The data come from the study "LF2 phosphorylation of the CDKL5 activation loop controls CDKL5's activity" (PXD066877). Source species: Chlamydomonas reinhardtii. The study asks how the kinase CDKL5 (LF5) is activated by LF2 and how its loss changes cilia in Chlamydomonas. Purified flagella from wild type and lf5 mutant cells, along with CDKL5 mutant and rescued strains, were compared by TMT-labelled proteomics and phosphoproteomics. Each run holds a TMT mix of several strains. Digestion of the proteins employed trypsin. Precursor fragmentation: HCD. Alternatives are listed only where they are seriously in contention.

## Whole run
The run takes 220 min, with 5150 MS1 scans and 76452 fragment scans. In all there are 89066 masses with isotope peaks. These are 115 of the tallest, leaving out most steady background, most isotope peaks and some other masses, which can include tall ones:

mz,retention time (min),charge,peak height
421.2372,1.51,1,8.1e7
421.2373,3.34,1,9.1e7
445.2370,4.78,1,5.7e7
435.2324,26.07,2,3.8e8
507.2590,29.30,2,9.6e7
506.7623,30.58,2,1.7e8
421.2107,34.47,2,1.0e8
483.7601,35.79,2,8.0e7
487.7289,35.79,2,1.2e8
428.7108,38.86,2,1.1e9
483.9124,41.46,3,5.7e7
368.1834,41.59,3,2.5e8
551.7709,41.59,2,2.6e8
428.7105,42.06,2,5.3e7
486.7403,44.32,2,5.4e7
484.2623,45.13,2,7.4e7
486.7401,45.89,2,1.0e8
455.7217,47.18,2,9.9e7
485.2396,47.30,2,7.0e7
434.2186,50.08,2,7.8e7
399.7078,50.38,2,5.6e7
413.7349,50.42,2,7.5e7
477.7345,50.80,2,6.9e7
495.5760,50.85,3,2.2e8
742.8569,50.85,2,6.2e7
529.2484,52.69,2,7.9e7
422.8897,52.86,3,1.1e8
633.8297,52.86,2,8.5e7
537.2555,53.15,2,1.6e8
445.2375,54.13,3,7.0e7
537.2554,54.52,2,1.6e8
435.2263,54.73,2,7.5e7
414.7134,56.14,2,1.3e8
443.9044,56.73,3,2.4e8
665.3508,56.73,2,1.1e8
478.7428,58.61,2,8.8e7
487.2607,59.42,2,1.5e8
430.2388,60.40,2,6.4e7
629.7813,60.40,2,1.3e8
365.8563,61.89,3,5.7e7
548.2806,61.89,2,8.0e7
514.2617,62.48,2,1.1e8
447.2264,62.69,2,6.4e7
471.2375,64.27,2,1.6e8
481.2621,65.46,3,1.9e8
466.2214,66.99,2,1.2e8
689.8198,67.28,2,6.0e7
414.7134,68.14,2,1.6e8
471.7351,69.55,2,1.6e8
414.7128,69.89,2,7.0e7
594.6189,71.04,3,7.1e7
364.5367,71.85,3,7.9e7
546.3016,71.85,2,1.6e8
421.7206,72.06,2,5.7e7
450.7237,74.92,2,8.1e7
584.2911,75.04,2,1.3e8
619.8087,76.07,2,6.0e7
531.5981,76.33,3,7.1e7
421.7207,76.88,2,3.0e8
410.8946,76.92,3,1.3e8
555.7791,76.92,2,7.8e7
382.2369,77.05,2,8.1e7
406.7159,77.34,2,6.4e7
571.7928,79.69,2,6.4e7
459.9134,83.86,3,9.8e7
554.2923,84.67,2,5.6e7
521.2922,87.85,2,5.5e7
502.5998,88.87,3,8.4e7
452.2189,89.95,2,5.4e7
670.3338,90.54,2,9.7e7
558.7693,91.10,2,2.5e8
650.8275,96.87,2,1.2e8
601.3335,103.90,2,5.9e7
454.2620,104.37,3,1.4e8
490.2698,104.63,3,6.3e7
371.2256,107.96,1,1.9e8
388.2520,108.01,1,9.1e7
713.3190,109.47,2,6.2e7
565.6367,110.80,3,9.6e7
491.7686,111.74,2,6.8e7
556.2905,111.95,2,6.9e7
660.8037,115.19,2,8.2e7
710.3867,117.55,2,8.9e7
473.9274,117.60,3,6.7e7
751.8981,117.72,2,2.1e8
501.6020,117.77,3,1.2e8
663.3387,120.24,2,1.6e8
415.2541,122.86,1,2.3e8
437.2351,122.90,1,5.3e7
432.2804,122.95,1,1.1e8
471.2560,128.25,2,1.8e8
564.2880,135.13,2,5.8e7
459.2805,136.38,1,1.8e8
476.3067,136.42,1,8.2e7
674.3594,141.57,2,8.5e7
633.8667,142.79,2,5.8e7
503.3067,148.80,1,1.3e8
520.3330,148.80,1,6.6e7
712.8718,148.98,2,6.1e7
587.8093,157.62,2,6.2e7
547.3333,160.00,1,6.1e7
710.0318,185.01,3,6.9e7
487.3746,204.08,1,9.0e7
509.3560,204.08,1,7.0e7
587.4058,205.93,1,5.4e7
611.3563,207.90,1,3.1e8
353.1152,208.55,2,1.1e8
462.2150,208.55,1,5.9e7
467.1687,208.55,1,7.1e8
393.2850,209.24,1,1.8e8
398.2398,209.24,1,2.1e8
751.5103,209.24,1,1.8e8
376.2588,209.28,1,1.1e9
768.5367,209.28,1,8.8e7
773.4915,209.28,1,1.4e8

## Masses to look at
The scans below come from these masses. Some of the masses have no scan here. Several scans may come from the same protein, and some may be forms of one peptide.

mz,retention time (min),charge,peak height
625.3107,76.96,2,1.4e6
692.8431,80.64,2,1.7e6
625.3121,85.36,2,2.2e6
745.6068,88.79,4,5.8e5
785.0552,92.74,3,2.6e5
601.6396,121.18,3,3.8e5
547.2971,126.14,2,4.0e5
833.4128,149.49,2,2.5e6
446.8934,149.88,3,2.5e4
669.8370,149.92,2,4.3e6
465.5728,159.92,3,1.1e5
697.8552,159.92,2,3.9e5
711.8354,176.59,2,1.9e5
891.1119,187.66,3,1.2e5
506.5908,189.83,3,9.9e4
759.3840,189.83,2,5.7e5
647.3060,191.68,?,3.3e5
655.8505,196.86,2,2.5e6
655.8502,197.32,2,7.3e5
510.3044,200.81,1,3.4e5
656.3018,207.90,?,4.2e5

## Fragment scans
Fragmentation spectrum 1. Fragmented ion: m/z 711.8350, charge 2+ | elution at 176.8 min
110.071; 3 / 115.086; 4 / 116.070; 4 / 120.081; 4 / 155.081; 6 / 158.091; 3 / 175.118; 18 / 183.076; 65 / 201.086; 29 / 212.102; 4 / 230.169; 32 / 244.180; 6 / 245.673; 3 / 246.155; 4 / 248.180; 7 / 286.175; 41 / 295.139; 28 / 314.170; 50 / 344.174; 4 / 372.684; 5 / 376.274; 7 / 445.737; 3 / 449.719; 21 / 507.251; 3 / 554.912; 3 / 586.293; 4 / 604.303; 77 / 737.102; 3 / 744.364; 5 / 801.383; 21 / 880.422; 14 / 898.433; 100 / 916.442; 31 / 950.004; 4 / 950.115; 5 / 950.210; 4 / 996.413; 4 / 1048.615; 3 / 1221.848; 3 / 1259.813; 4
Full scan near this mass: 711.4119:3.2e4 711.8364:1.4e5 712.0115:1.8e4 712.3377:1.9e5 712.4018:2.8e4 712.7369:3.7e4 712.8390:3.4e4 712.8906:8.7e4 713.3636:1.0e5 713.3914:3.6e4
Fragment annotation: 175.118 y1 | 246.155 y2 | 507.251 y5 | 604.303 y6 | 996.413 y10 | 201.086 b2 | 314.170 b3 | 158.091 y1-NH3 | 586.293 y6-H2O | 344.174 y7-H3PO4^2 | 744.364 y8-H3PO4 | 372.684 y8-H3PO4^2 | 801.383 y9-H3PO4 | 898.433 y10-H3PO4 | 449.719 y10-H3PO4^2 | 183.076 b2-H2O | 286.175 a3 | 155.081 int(PG) | 212.102 int(PGG)
First choice: [Acetyl]-SALLPGGT[Phospho]PSSSAR (99%)
Protein: Uncharacterized protein (CHLRE_17g700200v5, A0A2K3CNV7)

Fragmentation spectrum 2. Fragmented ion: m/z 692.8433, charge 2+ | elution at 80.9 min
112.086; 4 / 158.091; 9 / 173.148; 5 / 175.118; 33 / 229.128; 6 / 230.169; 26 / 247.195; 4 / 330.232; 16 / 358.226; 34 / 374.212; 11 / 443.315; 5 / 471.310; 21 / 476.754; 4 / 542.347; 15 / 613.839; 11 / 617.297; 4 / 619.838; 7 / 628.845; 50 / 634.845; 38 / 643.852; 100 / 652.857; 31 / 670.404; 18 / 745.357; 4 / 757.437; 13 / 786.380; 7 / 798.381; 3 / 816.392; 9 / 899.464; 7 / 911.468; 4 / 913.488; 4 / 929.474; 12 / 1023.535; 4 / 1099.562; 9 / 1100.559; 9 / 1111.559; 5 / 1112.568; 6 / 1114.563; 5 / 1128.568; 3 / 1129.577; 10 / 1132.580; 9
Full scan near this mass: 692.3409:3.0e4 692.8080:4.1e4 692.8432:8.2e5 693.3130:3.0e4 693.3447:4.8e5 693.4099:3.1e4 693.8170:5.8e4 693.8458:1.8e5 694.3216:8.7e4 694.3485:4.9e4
Fragment annotation: 175.118 y1 | 374.212 y4 | 358.226 b1 | 471.310 b2 | 542.347 b3 | 670.404 b4 | 757.437 b5 | 158.091 y1-NH3 | 229.128 y2-NH3 | 617.297 y7-H3PO4 | 745.357 y8-H3PO4 | 816.392 y9-H3PO4 | 929.474 y10-H3PO4 | 913.488 b7-H3PO4 | 330.232 a1 | 443.315 a2 | 643.852 precursor-H3PO4^2 | 112.086 Imm-R-NH3 | 230.169 whole tag
First choice: [TMT6plex]-QLAQSSS[Phospho]GAAR (60%) / [TMT6plex]-QLAQSS[Phospho]SGAAR (35%)
Protein: Uncharacterized protein (CHLRE_04g212550v5, A0A2K3DTY8)

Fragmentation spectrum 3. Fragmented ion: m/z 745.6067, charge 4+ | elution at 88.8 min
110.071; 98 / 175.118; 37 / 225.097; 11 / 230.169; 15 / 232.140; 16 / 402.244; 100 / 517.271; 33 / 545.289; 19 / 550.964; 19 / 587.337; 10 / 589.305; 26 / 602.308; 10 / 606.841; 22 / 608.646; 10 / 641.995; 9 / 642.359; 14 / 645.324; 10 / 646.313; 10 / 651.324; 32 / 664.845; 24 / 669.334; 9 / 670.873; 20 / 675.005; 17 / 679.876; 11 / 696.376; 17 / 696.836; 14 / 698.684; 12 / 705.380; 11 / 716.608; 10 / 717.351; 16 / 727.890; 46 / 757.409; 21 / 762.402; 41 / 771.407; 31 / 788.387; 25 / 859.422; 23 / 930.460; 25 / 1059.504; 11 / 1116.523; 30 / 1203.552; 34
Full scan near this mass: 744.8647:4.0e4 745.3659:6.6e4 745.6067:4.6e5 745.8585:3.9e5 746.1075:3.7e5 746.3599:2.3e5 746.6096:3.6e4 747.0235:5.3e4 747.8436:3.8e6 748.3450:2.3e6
Fragment annotation: no assignments
First choice: unidentified

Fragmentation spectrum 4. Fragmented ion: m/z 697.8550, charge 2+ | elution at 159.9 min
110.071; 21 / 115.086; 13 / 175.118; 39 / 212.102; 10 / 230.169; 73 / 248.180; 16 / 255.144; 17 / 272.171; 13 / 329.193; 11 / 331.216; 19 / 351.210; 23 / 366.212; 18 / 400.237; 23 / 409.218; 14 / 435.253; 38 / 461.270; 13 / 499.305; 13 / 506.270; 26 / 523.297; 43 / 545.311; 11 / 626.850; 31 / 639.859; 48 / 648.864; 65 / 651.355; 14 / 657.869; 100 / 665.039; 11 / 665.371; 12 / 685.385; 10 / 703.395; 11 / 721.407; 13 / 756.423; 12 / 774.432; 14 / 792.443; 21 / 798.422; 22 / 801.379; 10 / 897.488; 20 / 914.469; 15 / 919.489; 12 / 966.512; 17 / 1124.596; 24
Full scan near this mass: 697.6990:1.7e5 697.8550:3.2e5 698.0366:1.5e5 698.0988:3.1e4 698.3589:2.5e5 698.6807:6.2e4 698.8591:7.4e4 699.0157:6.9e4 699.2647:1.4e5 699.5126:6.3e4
Fragment annotation: 175.118 y1 | 329.193 y3 | 523.297 y5 | 651.355 y7 | 798.422 y8 | 897.488 y9 | 331.216 b1 | 801.379 b5 | 409.218 y4-NH3 | 506.270 y5-NH3 | 966.512 y10-H3PO4 | 400.237 b2-H3PO4 | 499.305 b3-H3PO4 | 703.395 b5-H3PO4 | 774.432 b6-H3PO4 | 648.864 precursor-H3PO4^2 | 230.169 whole tag
First choice: [TMT6plex]-TS[Phospho]VFGAPPPGR (99%)
Protein: Nephrocystin 3-like N-terminal domain-containing protein (CHLRE_03g159350v5, A0A2K3DW96)

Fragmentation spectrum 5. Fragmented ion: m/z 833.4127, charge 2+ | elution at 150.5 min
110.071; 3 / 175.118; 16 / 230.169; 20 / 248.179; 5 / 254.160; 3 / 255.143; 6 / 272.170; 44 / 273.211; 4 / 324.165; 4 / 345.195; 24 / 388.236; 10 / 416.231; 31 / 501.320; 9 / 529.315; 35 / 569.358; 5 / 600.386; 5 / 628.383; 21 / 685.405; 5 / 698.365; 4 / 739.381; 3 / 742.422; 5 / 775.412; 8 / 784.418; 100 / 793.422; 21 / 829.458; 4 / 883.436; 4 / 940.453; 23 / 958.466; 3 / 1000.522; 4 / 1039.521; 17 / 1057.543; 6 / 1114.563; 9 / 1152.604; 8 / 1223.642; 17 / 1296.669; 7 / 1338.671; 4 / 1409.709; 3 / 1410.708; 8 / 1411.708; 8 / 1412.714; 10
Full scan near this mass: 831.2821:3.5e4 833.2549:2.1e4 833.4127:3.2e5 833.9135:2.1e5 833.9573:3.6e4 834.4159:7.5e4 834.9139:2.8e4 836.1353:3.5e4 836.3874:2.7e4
Fragment annotation: 175.118 y1 | 272.170 y2 | 345.195 b1 | 416.231 b2 | 529.315 b3 | 628.383 b4 | 685.405 b5 | 742.422 b6 | 829.458 b7 | 1000.522 b10 | 1057.543 b11 | 1114.563 b12 | 254.160 y2-H2O | 255.143 y2-NH3 | 739.381 y9-H3PO4 | 883.436 y11-H3PO4 | 940.453 y12-H3PO4 | 1152.604 y14-H3PO4 | 1223.642 y15-H3PO4 | 1039.521 b11-H2O | 1296.669 b14-H3PO4 | 388.236 a2 | 501.320 a3 | 600.386 a4 | 784.418 precursor-H3PO4^2 | 230.169 whole tag
First choice: [TMT6plex]-DALVGGSGGGGGLS[Phospho]PR (99%)
Protein: Nephrocystin 3-like N-terminal domain-containing protein (CHLRE_03g159350v5, A0A2K3DW96)

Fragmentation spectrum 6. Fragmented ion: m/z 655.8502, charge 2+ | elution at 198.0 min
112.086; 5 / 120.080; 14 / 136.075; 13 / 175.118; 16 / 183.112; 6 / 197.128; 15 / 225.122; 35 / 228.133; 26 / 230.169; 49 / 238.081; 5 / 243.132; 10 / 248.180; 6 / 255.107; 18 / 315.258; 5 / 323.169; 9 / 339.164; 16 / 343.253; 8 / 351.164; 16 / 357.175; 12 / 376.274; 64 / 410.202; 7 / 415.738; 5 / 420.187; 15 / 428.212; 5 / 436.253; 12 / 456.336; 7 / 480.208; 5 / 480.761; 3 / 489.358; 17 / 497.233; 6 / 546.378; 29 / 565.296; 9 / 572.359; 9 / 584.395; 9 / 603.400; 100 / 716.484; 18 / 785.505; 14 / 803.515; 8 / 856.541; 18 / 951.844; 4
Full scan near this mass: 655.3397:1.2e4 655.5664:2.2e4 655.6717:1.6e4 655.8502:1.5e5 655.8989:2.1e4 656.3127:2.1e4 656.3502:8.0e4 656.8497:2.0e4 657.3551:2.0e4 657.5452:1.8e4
Fragment annotation: 376.274 y1 | 489.358 y2 | 546.378 y3 | 603.400 y4 | 716.484 y5 | 243.132 b2 | 357.175 b3 | 428.212 b4 | 785.505 y6-H3PO4 | 856.541 y7-H3PO4 | 225.122 b2-H2O | 339.164 b3-H2O | 410.202 b4-H2O | 497.233 b5-H3PO4 | 228.133 int(LN) | 230.169 whole tag
First choice: [Acetyl]-SLNAS[Phospho]LGGLK[TMT6plex] (98%)
Protein: Protein kinase domain-containing protein (CHLRE_08g384900v5, A0A2K3DIA9)

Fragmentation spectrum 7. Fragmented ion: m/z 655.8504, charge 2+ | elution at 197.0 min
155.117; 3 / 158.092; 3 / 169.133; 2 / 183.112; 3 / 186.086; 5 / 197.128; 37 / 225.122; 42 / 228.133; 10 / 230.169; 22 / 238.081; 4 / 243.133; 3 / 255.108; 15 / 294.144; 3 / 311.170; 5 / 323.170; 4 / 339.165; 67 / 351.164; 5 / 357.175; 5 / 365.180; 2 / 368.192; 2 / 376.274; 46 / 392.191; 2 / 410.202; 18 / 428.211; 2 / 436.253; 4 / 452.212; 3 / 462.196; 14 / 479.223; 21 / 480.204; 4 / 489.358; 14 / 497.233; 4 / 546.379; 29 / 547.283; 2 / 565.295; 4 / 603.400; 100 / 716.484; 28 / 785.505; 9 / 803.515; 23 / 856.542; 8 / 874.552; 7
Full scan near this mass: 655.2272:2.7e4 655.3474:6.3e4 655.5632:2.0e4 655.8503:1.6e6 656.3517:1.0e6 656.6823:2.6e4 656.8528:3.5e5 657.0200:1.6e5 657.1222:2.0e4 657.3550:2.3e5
Same precursor as scan 6. A modification may sit on another residue here, which would move the fragments between the two sites. The peaks in common include scan 6's y1, y2, y3, y4 and y5.
Fragment annotation: 376.274 y1 | 489.358 y2 | 546.379 y3 | 603.400 y4 | 716.484 y5 | 803.515 y6 | 874.552 y7 | 785.505 y6-H2O | 856.542 y7-H2O | 225.122 b2-H3PO4 | 339.165 b3-H3PO4 | 410.202 b4-H3PO4 | 497.233 b5-H3PO4 | 158.092 int(NA-CO) | 186.086 int(NA) | 228.133 int(LN) | 230.169 whole tag
First choice: [Acetyl]-S[Phospho]LNASLGGLK[TMT6plex] (90%) / [Acetyl]-SLNAS[Phospho]LGGLK[TMT6plex] (10%)
Protein: Protein kinase domain-containing protein (CHLRE_08g384900v5, A0A2K3DIA9)

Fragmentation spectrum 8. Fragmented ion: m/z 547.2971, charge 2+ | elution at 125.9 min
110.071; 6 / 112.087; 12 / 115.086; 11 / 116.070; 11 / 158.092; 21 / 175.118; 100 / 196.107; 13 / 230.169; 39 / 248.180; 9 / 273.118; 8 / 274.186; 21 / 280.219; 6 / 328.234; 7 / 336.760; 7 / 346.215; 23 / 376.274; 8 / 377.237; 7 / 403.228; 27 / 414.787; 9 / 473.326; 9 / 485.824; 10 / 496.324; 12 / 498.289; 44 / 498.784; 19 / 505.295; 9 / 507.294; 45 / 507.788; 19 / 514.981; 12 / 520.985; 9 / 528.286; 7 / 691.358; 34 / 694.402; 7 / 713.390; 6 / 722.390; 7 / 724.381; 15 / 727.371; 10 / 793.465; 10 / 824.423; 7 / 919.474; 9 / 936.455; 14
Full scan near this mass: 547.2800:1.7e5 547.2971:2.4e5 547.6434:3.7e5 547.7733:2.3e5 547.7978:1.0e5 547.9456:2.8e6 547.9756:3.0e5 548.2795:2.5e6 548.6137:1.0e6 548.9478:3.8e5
Fragment annotation: 175.118 y1 | 403.228 y3 | 377.237 b1 | 505.295 b2 | 691.358 b4 | 919.474 b6 | 158.092 y1-NH3 | 273.118 y2-NH3 | 112.087 Imm-R-NH3 | 230.169 whole tag
First choice: [TMT6plex]-FQADIDR (95%)
Protein: Dynein, 78 kDa intermediate chain, flagellar outer arm (ODA9, Q39578)

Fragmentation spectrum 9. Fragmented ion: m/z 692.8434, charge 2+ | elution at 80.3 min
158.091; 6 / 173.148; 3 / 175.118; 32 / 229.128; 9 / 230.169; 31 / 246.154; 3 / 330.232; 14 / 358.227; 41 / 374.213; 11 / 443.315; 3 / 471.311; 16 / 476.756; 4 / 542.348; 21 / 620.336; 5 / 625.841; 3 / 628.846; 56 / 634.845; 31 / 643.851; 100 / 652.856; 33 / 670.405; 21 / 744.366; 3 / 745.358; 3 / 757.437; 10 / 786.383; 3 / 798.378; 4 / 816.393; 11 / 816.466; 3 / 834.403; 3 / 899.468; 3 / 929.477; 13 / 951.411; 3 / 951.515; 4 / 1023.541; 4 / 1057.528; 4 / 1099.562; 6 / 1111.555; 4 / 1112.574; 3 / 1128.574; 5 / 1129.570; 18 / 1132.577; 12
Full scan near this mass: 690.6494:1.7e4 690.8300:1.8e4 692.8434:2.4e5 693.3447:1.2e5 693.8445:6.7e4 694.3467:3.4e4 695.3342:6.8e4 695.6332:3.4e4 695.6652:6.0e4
Fragment annotation: 175.118 y1 | 246.154 y2 | 374.213 y4 | 358.227 b1 | 471.311 b2 | 542.348 b3 | 670.405 b4 | 757.437 b5 | 158.091 y1-NH3 | 229.128 y2-NH3 | 745.358 y8-H3PO4 | 816.393 y9-H3PO4 | 929.477 y10-H3PO4 | 330.232 a1 | 443.315 a2 | 643.851 precursor-H3PO4^2 | 230.169 whole tag
First choice: [TMT6plex]-QLAQSSS[Phospho]GAAR (50%) / [TMT6plex]-QLAQSS[Phospho]SGAAR (45%)
Protein: Uncharacterized protein (CHLRE_04g212550v5, A0A2K3DTY8)

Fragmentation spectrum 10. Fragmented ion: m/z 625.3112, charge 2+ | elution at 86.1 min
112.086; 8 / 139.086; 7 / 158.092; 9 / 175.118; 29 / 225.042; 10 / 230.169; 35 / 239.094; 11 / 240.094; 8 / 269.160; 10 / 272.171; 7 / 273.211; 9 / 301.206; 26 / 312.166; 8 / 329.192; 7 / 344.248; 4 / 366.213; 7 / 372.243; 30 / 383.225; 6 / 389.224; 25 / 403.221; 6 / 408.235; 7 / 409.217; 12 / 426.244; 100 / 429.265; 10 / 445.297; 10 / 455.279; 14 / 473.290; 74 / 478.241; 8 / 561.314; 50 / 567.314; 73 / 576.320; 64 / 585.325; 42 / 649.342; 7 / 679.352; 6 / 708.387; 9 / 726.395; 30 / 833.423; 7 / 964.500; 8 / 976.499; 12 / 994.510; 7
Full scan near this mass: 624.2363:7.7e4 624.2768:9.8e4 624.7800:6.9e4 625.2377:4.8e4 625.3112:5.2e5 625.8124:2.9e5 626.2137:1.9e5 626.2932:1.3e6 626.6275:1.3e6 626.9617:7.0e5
Fragment annotation: 175.118 y1 | 329.192 y3 | 426.244 y4 | 301.206 b1 | 372.243 b2 | 473.290 b3 | 158.092 y1-NH3 | 312.166 y3-NH3 | 408.235 y4-H2O | 409.217 y4-NH3 | 679.352 y7-H3PO4 | 455.279 b3-H2O | 726.395 b6-H3PO4 | 273.211 a1 | 344.248 a2 | 445.297 a3 | 576.320 precursor-H3PO4^2 | 112.086 Imm-R-NH3 | 230.169 whole tag
First choice: [TMT6plex]-AATPSS[Phospho]PPGR (90%) / [TMT6plex]-AATPS[Phospho]SPPGR (5%)
Protein: Nephrocystin 3-like N-terminal domain-containing protein (CHLRE_03g159350v5, A0A2K3DW96)

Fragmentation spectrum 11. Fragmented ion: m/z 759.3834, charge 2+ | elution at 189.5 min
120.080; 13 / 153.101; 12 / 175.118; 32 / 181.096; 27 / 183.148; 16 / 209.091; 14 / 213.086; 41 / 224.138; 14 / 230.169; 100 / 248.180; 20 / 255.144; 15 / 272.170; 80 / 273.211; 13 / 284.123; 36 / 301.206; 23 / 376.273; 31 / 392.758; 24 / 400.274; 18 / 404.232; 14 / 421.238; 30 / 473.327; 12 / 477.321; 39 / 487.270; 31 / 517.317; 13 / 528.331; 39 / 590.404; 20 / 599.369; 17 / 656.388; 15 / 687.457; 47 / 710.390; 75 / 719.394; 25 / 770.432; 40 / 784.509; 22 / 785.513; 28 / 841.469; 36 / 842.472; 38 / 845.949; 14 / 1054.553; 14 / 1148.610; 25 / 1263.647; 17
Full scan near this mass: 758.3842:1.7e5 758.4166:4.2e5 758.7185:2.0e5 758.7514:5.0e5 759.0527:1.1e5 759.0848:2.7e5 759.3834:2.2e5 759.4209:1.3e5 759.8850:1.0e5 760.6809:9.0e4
Fragment annotation: 175.118 y1 | 272.170 y2 | 404.232 b2 | 517.317 b3 | 255.144 y2-NH3 | 1148.610 b10-H3PO4 | 710.390 precursor-H3PO4^2 | 120.080 Imm-F | 230.169 whole tag
First choice: [TMT6plex]-SSLFGGSSLT[Phospho]PR (65%) / [TMT6plex]-SSLFGGS[Phospho]SLTPR (15%) / [TMT6plex]-SSLFGGSS[Phospho]LTPR (10%)
Protein: Nephrocystin 3-like N-terminal domain-containing protein (CHLRE_03g159350v5, A0A2K3DW96)

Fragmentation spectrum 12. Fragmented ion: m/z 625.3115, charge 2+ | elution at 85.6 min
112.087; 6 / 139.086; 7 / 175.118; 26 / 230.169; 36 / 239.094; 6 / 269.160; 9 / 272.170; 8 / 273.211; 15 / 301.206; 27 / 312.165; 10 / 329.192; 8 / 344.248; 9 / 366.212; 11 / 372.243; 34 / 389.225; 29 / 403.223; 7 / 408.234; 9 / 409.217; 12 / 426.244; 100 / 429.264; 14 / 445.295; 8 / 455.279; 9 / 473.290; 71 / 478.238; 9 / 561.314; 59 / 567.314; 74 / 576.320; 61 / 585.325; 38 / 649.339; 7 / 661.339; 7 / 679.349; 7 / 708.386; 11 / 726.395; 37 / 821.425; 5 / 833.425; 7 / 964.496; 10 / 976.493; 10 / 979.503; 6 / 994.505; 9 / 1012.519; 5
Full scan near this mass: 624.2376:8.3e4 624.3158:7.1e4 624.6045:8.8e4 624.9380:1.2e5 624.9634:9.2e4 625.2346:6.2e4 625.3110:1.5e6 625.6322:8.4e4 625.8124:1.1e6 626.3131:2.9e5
Same precursor as scan 10. Shared peaks include that scan's b1, b2, b3, y1, y3 and y4.
Fragment annotation: 175.118 y1 | 329.192 y3 | 426.244 y4 | 301.206 b1 | 372.243 b2 | 473.290 b3 | 312.165 y3-NH3 | 408.234 y4-H2O | 409.217 y4-NH3 | 679.349 y7-H3PO4 | 455.279 b3-H2O | 726.395 b6-H3PO4 | 273.211 a1 | 344.248 a2 | 445.295 a3 | 576.320 precursor-H3PO4^2 | 112.087 Imm-R-NH3 | 230.169 whole tag
First choice: [TMT6plex]-AATPSS[Phospho]PPGR (90%) / [TMT6plex]-AATPS[Phospho]SPPGR (10%)
Protein: Nephrocystin 3-like N-terminal domain-containing protein (CHLRE_03g159350v5, A0A2K3DW96)

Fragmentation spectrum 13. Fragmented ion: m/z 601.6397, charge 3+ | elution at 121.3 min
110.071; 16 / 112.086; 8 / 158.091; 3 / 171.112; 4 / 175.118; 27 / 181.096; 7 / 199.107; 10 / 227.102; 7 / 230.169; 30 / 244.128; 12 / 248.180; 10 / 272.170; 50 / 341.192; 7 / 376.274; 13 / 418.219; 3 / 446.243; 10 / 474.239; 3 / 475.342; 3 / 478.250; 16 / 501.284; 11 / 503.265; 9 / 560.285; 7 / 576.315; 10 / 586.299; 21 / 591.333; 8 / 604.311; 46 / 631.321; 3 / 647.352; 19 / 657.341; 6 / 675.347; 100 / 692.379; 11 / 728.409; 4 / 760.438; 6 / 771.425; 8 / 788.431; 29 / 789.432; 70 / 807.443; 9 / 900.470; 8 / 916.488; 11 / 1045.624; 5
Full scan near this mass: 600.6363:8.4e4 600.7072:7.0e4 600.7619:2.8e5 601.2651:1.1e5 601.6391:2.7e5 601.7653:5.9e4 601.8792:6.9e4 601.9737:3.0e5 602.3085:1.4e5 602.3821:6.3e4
Fragment annotation: 175.118 y1 | 272.170 y2 | 446.243 b2 | 503.265 b3 | 604.311 b4 | 675.347 b5 | 788.431 b6 | 916.488 b7 | 158.091 y1-NH3 | 341.192 y3-H3PO4 | 478.250 y4-H3PO4 | 591.333 y5-H3PO4 | 692.379 y6-H3PO4 | 789.432 y7-H3PO4 | 586.299 b4-H2O | 657.341 b5-H2O | 576.315 a4 | 647.352 a5 | 760.438 a6 | 171.112 int(PT-CO) | 181.096 int(PT-H2O) | 199.107 int(PT) | 110.071 Imm-H | 112.086 Imm-R-NH3 | 230.169 whole tag
First choice: [TMT6plex]-SEGTALQPTLHS[Phospho]PR (99%)
Protein: dual-specificity kinase (CHLRE_02g146500v5, A0A2K3E3Q1)

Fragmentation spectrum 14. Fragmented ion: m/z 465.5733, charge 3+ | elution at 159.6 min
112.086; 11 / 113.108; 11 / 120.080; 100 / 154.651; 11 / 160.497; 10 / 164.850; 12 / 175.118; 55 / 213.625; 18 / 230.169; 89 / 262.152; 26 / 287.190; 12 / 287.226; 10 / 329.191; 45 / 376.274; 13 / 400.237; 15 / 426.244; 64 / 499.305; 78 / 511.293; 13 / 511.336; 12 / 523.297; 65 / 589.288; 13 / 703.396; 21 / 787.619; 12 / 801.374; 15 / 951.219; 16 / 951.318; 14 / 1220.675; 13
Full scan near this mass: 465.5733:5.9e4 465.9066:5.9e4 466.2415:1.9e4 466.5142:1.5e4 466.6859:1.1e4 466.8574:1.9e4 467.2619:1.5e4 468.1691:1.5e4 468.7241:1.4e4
Same neutral mass as scan 4, at another charge and at about the same time. The peaks in common include scan 4's b5, y1, y3 and y5.
Fragment annotation: 175.118 y1 | 329.191 y3 | 426.244 y4 | 213.625 y4^2 | 523.297 y5 | 262.152 y5^2 | 801.374 b5 | 400.237 b2-H3PO4 | 499.305 b3-H3PO4 | 703.396 b5-H3PO4 | 112.086 Imm-R-NH3 | 120.080 Imm-F | 230.169 whole tag
First choice: [TMT6plex]-TS[Phospho]VFGAPPPGR (70%) / [TMT6plex]-T[Phospho]SVFGAPPPGR (30%)
Protein: Nephrocystin 3-like N-terminal domain-containing protein (CHLRE_03g159350v5, A0A2K3DW96)

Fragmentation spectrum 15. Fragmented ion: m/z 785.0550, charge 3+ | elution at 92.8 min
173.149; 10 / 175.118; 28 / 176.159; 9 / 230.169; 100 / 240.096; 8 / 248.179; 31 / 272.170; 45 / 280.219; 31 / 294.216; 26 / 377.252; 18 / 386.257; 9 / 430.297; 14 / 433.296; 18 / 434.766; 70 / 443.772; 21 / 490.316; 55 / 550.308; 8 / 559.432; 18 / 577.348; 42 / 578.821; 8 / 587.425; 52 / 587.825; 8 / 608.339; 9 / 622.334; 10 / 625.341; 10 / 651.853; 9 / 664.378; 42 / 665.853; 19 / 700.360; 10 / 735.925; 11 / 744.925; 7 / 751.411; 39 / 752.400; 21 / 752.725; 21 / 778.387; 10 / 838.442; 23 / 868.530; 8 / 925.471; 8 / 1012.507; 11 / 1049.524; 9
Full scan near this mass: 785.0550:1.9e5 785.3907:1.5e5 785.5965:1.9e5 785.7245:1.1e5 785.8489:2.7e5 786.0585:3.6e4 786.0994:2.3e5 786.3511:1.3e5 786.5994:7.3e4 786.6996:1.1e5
Fragment annotation: 433.296 y2 | 490.316 y3 | 577.348 y4 | 664.378 y5 | 751.411 y6 | 838.442 y7 | 925.471 y8 | 1012.507 y9 | 587.425 b1 | 294.216 b1^2 | 377.252 b3-H3PO4^2 | 868.530 b4-H3PO4 | 434.766 b4-H3PO4^2 | 550.308 b7-H3PO4^2 | 578.821 b8-H3PO4^2 | 622.334 b9-H3PO4^2 | 665.853 b10-H3PO4^2 | 559.432 a1 | 230.169 whole tag
First choice: [TMT6plex]-K[TMT6plex]PS[Phospho]DSSGGSSSSSSSGGK[TMT6plex] (55%) / [TMT6plex]-K[TMT6plex]PSDS[Phospho]SGGSSSSSSSGGK[TMT6plex] (20%) / [TMT6plex]-K[TMT6plex]PSDSS[Phospho]GGSSSSSSSGGK[TMT6plex] (20%)
Protein: Uncharacterized protein (CHLRE_04g212550v5, A0A2K3DTY8)

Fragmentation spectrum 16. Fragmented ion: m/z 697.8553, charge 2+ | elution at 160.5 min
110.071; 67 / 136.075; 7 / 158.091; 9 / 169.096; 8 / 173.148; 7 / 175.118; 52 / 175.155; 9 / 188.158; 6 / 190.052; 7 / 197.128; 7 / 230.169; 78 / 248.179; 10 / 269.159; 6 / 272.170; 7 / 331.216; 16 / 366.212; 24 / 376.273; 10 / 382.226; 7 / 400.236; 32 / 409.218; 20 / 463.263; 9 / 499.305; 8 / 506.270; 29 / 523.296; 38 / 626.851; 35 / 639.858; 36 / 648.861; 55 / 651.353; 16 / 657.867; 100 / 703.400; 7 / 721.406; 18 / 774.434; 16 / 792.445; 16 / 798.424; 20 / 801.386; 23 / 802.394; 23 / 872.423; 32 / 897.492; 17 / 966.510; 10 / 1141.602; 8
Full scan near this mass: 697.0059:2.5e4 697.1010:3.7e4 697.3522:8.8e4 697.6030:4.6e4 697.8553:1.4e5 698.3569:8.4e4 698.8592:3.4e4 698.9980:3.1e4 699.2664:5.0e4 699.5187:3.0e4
Same precursor as scan 4. Shared peaks include that scan's b1, y1, y5, y7, y8 and y9.
Fragment annotation: 175.118 y1 | 523.296 y5 | 651.353 y7 | 798.424 y8 | 897.492 y9 | 331.216 b1 | 872.423 b6 | 158.091 y1-NH3 | 409.218 y4-NH3 | 506.270 y5-NH3 | 966.510 y10-H3PO4 | 400.236 b2-H3PO4 | 499.305 b3-H3PO4 | 703.400 b5-H3PO4 | 774.434 b6-H3PO4 | 648.861 precursor-H3PO4^2 | 169.096 int(AP) | 230.169 whole tag
First choice: [TMT6plex]-TS[Phospho]VFGAPPPGR (99%)
Protein: Nephrocystin 3-like N-terminal domain-containing protein (CHLRE_03g159350v5, A0A2K3DW96)

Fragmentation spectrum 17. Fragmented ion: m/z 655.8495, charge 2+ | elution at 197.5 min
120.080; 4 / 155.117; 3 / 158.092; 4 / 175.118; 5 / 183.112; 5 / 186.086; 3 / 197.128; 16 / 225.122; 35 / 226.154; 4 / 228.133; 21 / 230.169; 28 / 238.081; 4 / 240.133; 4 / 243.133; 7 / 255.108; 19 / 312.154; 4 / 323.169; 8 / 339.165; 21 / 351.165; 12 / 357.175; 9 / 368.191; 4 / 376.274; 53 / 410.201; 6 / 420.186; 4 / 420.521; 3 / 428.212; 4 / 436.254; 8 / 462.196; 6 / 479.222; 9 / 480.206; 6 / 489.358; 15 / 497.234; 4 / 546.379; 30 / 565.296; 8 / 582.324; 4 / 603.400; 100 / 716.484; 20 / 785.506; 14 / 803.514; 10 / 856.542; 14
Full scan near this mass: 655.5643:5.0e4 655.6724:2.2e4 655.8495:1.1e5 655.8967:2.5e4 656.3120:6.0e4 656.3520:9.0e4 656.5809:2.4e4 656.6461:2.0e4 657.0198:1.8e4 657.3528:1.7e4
Same precursor as scan 6. The peaks in common include scan 6's b2, b3, b4, y1, y2, y3, y4 and y5.
Fragment annotation: 376.274 y1 | 489.358 y2 | 546.379 y3 | 603.400 y4 | 716.484 y5 | 243.133 b2 | 357.175 b3 | 428.212 b4 | 785.506 y6-H3PO4 | 856.542 y7-H3PO4 | 582.324 y9-H2O^2 | 225.122 b2-H2O | 339.165 b3-H2O | 410.201 b4-H2O | 497.234 b5-H3PO4 | 158.092 int(NA-CO) | 186.086 int(NA) | 228.133 int(LN) | 230.169 whole tag
First choice: [Acetyl]-SLNAS[Phospho]LGGLK[TMT6plex] (98%)
Protein: Protein kinase domain-containing protein (CHLRE_08g384900v5, A0A2K3DIA9)

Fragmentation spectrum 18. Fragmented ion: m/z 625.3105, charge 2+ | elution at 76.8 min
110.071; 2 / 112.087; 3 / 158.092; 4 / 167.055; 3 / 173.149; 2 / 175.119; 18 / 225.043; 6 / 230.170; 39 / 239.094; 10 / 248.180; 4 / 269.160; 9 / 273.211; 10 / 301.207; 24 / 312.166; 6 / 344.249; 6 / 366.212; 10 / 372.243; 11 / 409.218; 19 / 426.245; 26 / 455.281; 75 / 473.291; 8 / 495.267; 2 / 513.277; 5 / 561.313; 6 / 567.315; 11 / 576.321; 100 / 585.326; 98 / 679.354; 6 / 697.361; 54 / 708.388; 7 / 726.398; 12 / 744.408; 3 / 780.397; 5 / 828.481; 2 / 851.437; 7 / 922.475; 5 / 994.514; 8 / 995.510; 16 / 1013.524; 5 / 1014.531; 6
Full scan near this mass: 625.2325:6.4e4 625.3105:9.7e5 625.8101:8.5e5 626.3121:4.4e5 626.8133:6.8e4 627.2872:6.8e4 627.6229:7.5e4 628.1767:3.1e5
The same precursor as scan 10, but 9 min earlier. A modification may sit on another residue here, which would move the fragments between the two sites. The peaks in common include scan 10's b1, b2, y1 and y4.
Fragment annotation: 175.119 y1 | 426.245 y4 | 513.277 y5 | 697.361 y7 | 301.207 b1 | 372.243 b2 | 158.092 y1-NH3 | 312.166 y3-NH3 | 409.218 y4-NH3 | 495.267 y5-H2O | 679.354 y7-H2O | 780.397 y8-H3PO4 | 851.437 y9-H3PO4 | 455.281 b3-H3PO4 | 726.398 b6-H3PO4 | 273.211 a1 | 344.249 a2 | 576.321 precursor-H3PO4^2 | 112.087 Imm-R-NH3 | 230.170 whole tag
First choice: [TMT6plex]-AAT[Phospho]PSSPPGR (95%)
Protein: Nephrocystin 3-like N-terminal domain-containing protein (CHLRE_03g159350v5, A0A2K3DW96)

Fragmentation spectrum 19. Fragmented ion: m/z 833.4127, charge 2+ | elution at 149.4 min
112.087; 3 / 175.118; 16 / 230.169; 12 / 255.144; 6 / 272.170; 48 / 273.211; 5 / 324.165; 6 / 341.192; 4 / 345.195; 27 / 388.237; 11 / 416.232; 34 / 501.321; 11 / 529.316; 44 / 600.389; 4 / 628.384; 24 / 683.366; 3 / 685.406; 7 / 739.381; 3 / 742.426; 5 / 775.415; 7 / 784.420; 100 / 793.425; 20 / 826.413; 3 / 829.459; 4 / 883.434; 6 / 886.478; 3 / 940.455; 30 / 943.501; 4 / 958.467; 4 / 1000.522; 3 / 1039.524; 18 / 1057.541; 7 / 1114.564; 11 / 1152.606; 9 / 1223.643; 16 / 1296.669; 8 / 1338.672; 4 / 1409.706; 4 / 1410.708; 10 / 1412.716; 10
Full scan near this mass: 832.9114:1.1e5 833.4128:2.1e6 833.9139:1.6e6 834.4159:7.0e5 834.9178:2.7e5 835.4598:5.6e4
The same precursor as scan 5. Recurring here: scan 5's b5, b6, b7, b10, b11, b12, y1 and y2.
Fragment annotation: 175.118 y1 | 272.170 y2 | 345.195 b1 | 416.232 b2 | 529.316 b3 | 628.384 b4 | 685.406 b5 | 742.426 b6 | 829.459 b7 | 886.478 b8 | 943.501 b9 | 1000.522 b10 | 1057.541 b11 | 1114.564 b12 | 255.144 y2-NH3 | 341.192 y3-H3PO4 | 739.381 y9-H3PO4 | 826.413 y10-H3PO4 | 883.434 y11-H3PO4 | 940.455 y12-H3PO4 | 1152.606 y14-H3PO4 | 1223.643 y15-H3PO4 | 1039.524 b11-H2O | 1296.669 b14-H3PO4 | 388.237 a2 | 501.321 a3 | 600.389 a4 | 784.420 precursor-H3PO4^2 | 112.087 Imm-R-NH3 | 230.169 whole tag
First choice: [TMT6plex]-DALVGGSGGGGGLS[Phospho]PR (99%)
Protein: Nephrocystin 3-like N-terminal domain-containing protein (CHLRE_03g159350v5, A0A2K3DW96)

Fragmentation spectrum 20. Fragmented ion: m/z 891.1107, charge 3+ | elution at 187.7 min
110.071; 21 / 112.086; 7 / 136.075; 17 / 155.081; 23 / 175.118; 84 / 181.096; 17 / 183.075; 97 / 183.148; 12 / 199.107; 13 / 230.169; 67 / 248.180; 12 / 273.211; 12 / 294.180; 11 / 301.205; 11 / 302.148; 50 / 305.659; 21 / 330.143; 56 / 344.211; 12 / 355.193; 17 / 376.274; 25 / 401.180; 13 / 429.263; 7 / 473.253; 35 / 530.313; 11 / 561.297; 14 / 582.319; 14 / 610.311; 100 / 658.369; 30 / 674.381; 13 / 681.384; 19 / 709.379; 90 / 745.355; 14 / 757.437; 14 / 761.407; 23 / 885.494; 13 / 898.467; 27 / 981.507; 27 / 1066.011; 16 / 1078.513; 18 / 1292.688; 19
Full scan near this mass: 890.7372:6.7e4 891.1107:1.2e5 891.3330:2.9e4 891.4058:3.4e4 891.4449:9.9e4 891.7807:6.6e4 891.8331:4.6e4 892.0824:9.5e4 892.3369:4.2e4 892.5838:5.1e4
Fragment annotation: 175.118 y1 | 561.297 y5 | 674.381 y6 | 761.407 y7 | 898.467 y8 | 344.211 b1 | 473.253 b2 | 610.311 b3 | 305.659 b3^2 | 709.379 b4 | 355.193 b4^2 | 981.507 y9-CH4SO | 1292.688 y12-CH4SO | 582.319 a3 | 681.384 a4 | 181.096 int(PT-H2O) | 199.107 int(PT) | 110.071 Imm-H | 112.086 Imm-R-NH3 | 230.169 whole tag
First choice: [TMT6plex]-NEHVPT[Phospho]LQSPTLM[Oxidation]HSLGTLDR (30%) / [TMT6plex]-NEHVPTLQSPT[Phospho]LM[Oxidation]HSLGTLDR (30%) / [TMT6plex]-NEHVPTLQS[Phospho]PTLM[Oxidation]HSLGTLDR (30%)
Protein: Dynein, 78 kDa intermediate chain, flagellar outer arm (ODA9, Q39578)

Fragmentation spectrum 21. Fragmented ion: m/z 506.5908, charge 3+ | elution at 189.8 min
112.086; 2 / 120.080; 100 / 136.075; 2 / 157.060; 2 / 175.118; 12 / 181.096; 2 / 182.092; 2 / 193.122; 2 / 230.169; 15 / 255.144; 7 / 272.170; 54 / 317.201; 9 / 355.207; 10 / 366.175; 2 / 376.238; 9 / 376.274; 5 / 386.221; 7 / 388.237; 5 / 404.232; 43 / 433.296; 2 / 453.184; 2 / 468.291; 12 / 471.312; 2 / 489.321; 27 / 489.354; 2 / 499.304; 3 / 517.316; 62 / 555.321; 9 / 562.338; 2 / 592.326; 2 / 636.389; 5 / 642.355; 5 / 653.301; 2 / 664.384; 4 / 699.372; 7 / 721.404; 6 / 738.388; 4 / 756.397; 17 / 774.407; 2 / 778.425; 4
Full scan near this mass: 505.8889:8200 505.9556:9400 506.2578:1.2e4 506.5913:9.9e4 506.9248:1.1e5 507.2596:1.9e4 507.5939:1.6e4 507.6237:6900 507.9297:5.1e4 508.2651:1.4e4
Fragment annotation: 175.118 y1 | 272.170 y2 | 453.184 y3 | 653.301 y5 | 317.201 b1 | 404.232 b2 | 517.316 b3 | 664.384 b4 | 721.404 b5 | 778.425 b6 | 255.144 y2-NH3 | 355.207 y3-H3PO4 | 468.291 y4-H3PO4 | 555.321 y5-H3PO4 | 642.355 y6-H3PO4 | 699.372 y7-H3PO4 | 756.397 y8-H3PO4 | 386.221 b2-H2O | 499.304 b3-H2O | 376.238 a2 | 489.321 a3 | 636.389 a4 | 112.086 Imm-R-NH3 | 120.080 Imm-F | 230.169 whole tag
First choice: [TMT6plex]-SSLFGGSSLT[Phospho]PR (99%)
Protein: Nephrocystin 3-like N-terminal domain-containing protein (CHLRE_03g159350v5, A0A2K3DW96)

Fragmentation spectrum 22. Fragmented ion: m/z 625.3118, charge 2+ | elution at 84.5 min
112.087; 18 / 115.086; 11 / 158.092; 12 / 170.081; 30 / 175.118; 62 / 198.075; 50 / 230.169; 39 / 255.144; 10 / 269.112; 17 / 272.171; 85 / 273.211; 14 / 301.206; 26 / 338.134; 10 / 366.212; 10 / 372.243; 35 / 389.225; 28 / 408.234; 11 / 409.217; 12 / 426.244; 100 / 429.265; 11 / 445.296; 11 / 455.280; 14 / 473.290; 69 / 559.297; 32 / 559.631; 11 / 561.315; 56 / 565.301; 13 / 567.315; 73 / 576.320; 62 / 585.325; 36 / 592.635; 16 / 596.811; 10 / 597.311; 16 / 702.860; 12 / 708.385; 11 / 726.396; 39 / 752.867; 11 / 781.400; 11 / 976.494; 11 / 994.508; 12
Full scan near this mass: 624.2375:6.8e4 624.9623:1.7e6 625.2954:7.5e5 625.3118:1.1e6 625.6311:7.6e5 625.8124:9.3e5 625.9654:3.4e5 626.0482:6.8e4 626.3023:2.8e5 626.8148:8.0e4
The same precursor as scan 12. Recurring here: scan 12's b1, b2, b3, y1 and y4.
Fragment annotation: 175.118 y1 | 426.244 y4 | 301.206 b1 | 372.243 b2 | 473.290 b3 | 158.092 y1-NH3 | 408.234 y4-H2O | 409.217 y4-NH3 | 455.280 b3-H2O | 726.396 b6-H3PO4 | 273.211 a1 | 445.296 a3 | 576.320 precursor-H3PO4^2 | 112.087 Imm-R-NH3 | 230.169 whole tag
First choice: [TMT6plex]-AATPSS[Phospho]PPGR (85%) / [TMT6plex]-AATPS[Phospho]SPPGR (15%)
Protein: Nephrocystin 3-like N-terminal domain-containing protein (CHLRE_03g159350v5, A0A2K3DW96)

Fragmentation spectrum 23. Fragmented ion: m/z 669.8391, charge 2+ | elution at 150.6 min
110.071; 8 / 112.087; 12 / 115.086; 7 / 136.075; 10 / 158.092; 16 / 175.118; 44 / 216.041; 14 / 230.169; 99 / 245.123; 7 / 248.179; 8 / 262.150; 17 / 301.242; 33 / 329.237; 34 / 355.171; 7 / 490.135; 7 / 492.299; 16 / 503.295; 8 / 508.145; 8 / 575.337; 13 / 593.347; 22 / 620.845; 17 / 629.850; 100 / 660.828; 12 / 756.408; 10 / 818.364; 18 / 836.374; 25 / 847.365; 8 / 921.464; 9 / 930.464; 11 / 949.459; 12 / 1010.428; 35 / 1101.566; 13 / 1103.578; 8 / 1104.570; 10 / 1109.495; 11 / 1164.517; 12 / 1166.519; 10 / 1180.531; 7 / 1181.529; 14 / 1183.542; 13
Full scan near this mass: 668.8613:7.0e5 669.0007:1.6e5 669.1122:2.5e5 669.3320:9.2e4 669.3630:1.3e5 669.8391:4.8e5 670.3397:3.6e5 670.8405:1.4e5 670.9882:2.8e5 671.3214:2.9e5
Fragment annotation: 175.118 y1 | 262.150 y2 | 503.295 y4 | 847.365 y6 | 1010.428 y7 | 329.237 b1 | 492.299 b2 | 593.347 b3 | 836.374 b4 | 949.459 b5 | 158.092 y1-NH3 | 245.123 y2-NH3 | 575.337 b3-H2O | 818.364 b4-H2O | 301.242 a1 | 921.464 a5 | 620.845 precursor-H3PO4^2 | 660.828 precursor-H2O^2 | 490.135 int(YTY[Phospho]-H2O) | 508.145 int(YTY[Phospho]) | 112.087 Imm-R-NH3 | 136.075 Imm-Y | 216.041 Imm-Y(ph) | 230.169 whole tag
First choice: [TMT6plex]-VYTY[Phospho]IQSR (99%)
Protein: dual-specificity kinase (CHLRE_02g146500v5, A0A2K3E3Q1)

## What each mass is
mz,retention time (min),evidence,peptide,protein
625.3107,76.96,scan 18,[TMT6plex]-AAT[Phospho]PSSPPGR,Nephrocystin 3-like N-terminal domain-containing protein (A0A2K3DW96)
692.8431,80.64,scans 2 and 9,[TMT6plex]-QLAQSSS[Phospho]GAAR (site uncertain),Uncharacterized protein (A0A2K3DTY8)
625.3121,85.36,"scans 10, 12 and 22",[TMT6plex]-AATPSS[Phospho]PPGR (site uncertain),Nephrocystin 3-like N-terminal domain-containing protein (A0A2K3DW96)
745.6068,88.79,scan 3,unknown,-
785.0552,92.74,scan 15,[TMT6plex]-K[TMT6plex]PS[Phospho]DSSGGSSSSSSSGGK[TMT6plex] (site uncertain),Uncharacterized protein (A0A2K3DTY8)
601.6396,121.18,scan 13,[TMT6plex]-SEGTALQPTLHS[Phospho]PR,dual-specificity kinase (A0A2K3E3Q1)
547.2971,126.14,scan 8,[TMT6plex]-FQADIDR,ODA9
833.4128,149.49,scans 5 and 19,[TMT6plex]-DALVGGSGGGGGLS[Phospho]PR,Nephrocystin 3-like N-terminal domain-containing protein (A0A2K3DW96)
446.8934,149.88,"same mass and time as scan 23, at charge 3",[TMT6plex]-VYTY[Phospho]IQSR,dual-specificity kinase (A0A2K3E3Q1)
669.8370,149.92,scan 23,[TMT6plex]-VYTY[Phospho]IQSR,dual-specificity kinase (A0A2K3E3Q1)
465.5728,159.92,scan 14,[TMT6plex]-TS[Phospho]VFGAPPPGR (site uncertain),Nephrocystin 3-like N-terminal domain-containing protein (A0A2K3DW96)
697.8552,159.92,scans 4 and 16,[TMT6plex]-TS[Phospho]VFGAPPPGR,Nephrocystin 3-like N-terminal domain-containing protein (A0A2K3DW96)
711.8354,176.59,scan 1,[Acetyl]-SALLPGGT[Phospho]PSSSAR,Uncharacterized protein (A0A2K3CNV7)
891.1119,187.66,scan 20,[TMT6plex]-NEHVPT[Phospho]LQSPTLM[Oxidation]HSLGTLDR (site uncertain),ODA9
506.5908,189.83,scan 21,[TMT6plex]-SSLFGGSSLT[Phospho]PR,Nephrocystin 3-like N-terminal domain-containing protein (A0A2K3DW96)
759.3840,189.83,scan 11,[TMT6plex]-SSLFGGSSLT[Phospho]PR (site uncertain),Nephrocystin 3-like N-terminal domain-containing protein (A0A2K3DW96)
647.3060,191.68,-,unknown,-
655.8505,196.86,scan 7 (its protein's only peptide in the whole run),[Acetyl]-S[Phospho]LNASLGGLK[TMT6plex] (site uncertain),Protein kinase domain-containing protein (A0A2K3DIA9) (rests on one peptide)
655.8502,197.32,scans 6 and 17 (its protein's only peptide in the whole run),[Acetyl]-SLNAS[Phospho]LGGLK[TMT6plex],Protein kinase domain-containing protein (A0A2K3DIA9) (rests on one peptide)
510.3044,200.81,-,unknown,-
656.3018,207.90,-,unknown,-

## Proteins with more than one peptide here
- Scans 2, 9 and 15: 2 peptides of Uncharacterized protein (CHLRE_04g212550v5, A0A2K3DTY8). These scans cover residues 31-48 and 727-737 of its 783 residues.
- Scans 4, 5, 10, 11, 12, 14, 16, 18, 19, 21 and 22: 4 peptides of Nephrocystin 3-like N-terminal domain-containing protein (CHLRE_03g159350v5, A0A2K3DW96). These scans cover residues 1740-1755, 2594-2616 and 2985-2994 of its 3103 residues.
- Scans 8 and 20: 2 peptides of Dynein, 78 kDa intermediate chain, flagellar outer arm (ODA9, Q39578). These scans cover residues 137-143 and 245-265 of its 683 residues.
- Scans 13 and 23: 2 peptides of dual-specificity kinase (CHLRE_02g146500v5, A0A2K3E3Q1). These scans cover residues 632-639 and 1047-1060 of its 1239 residues.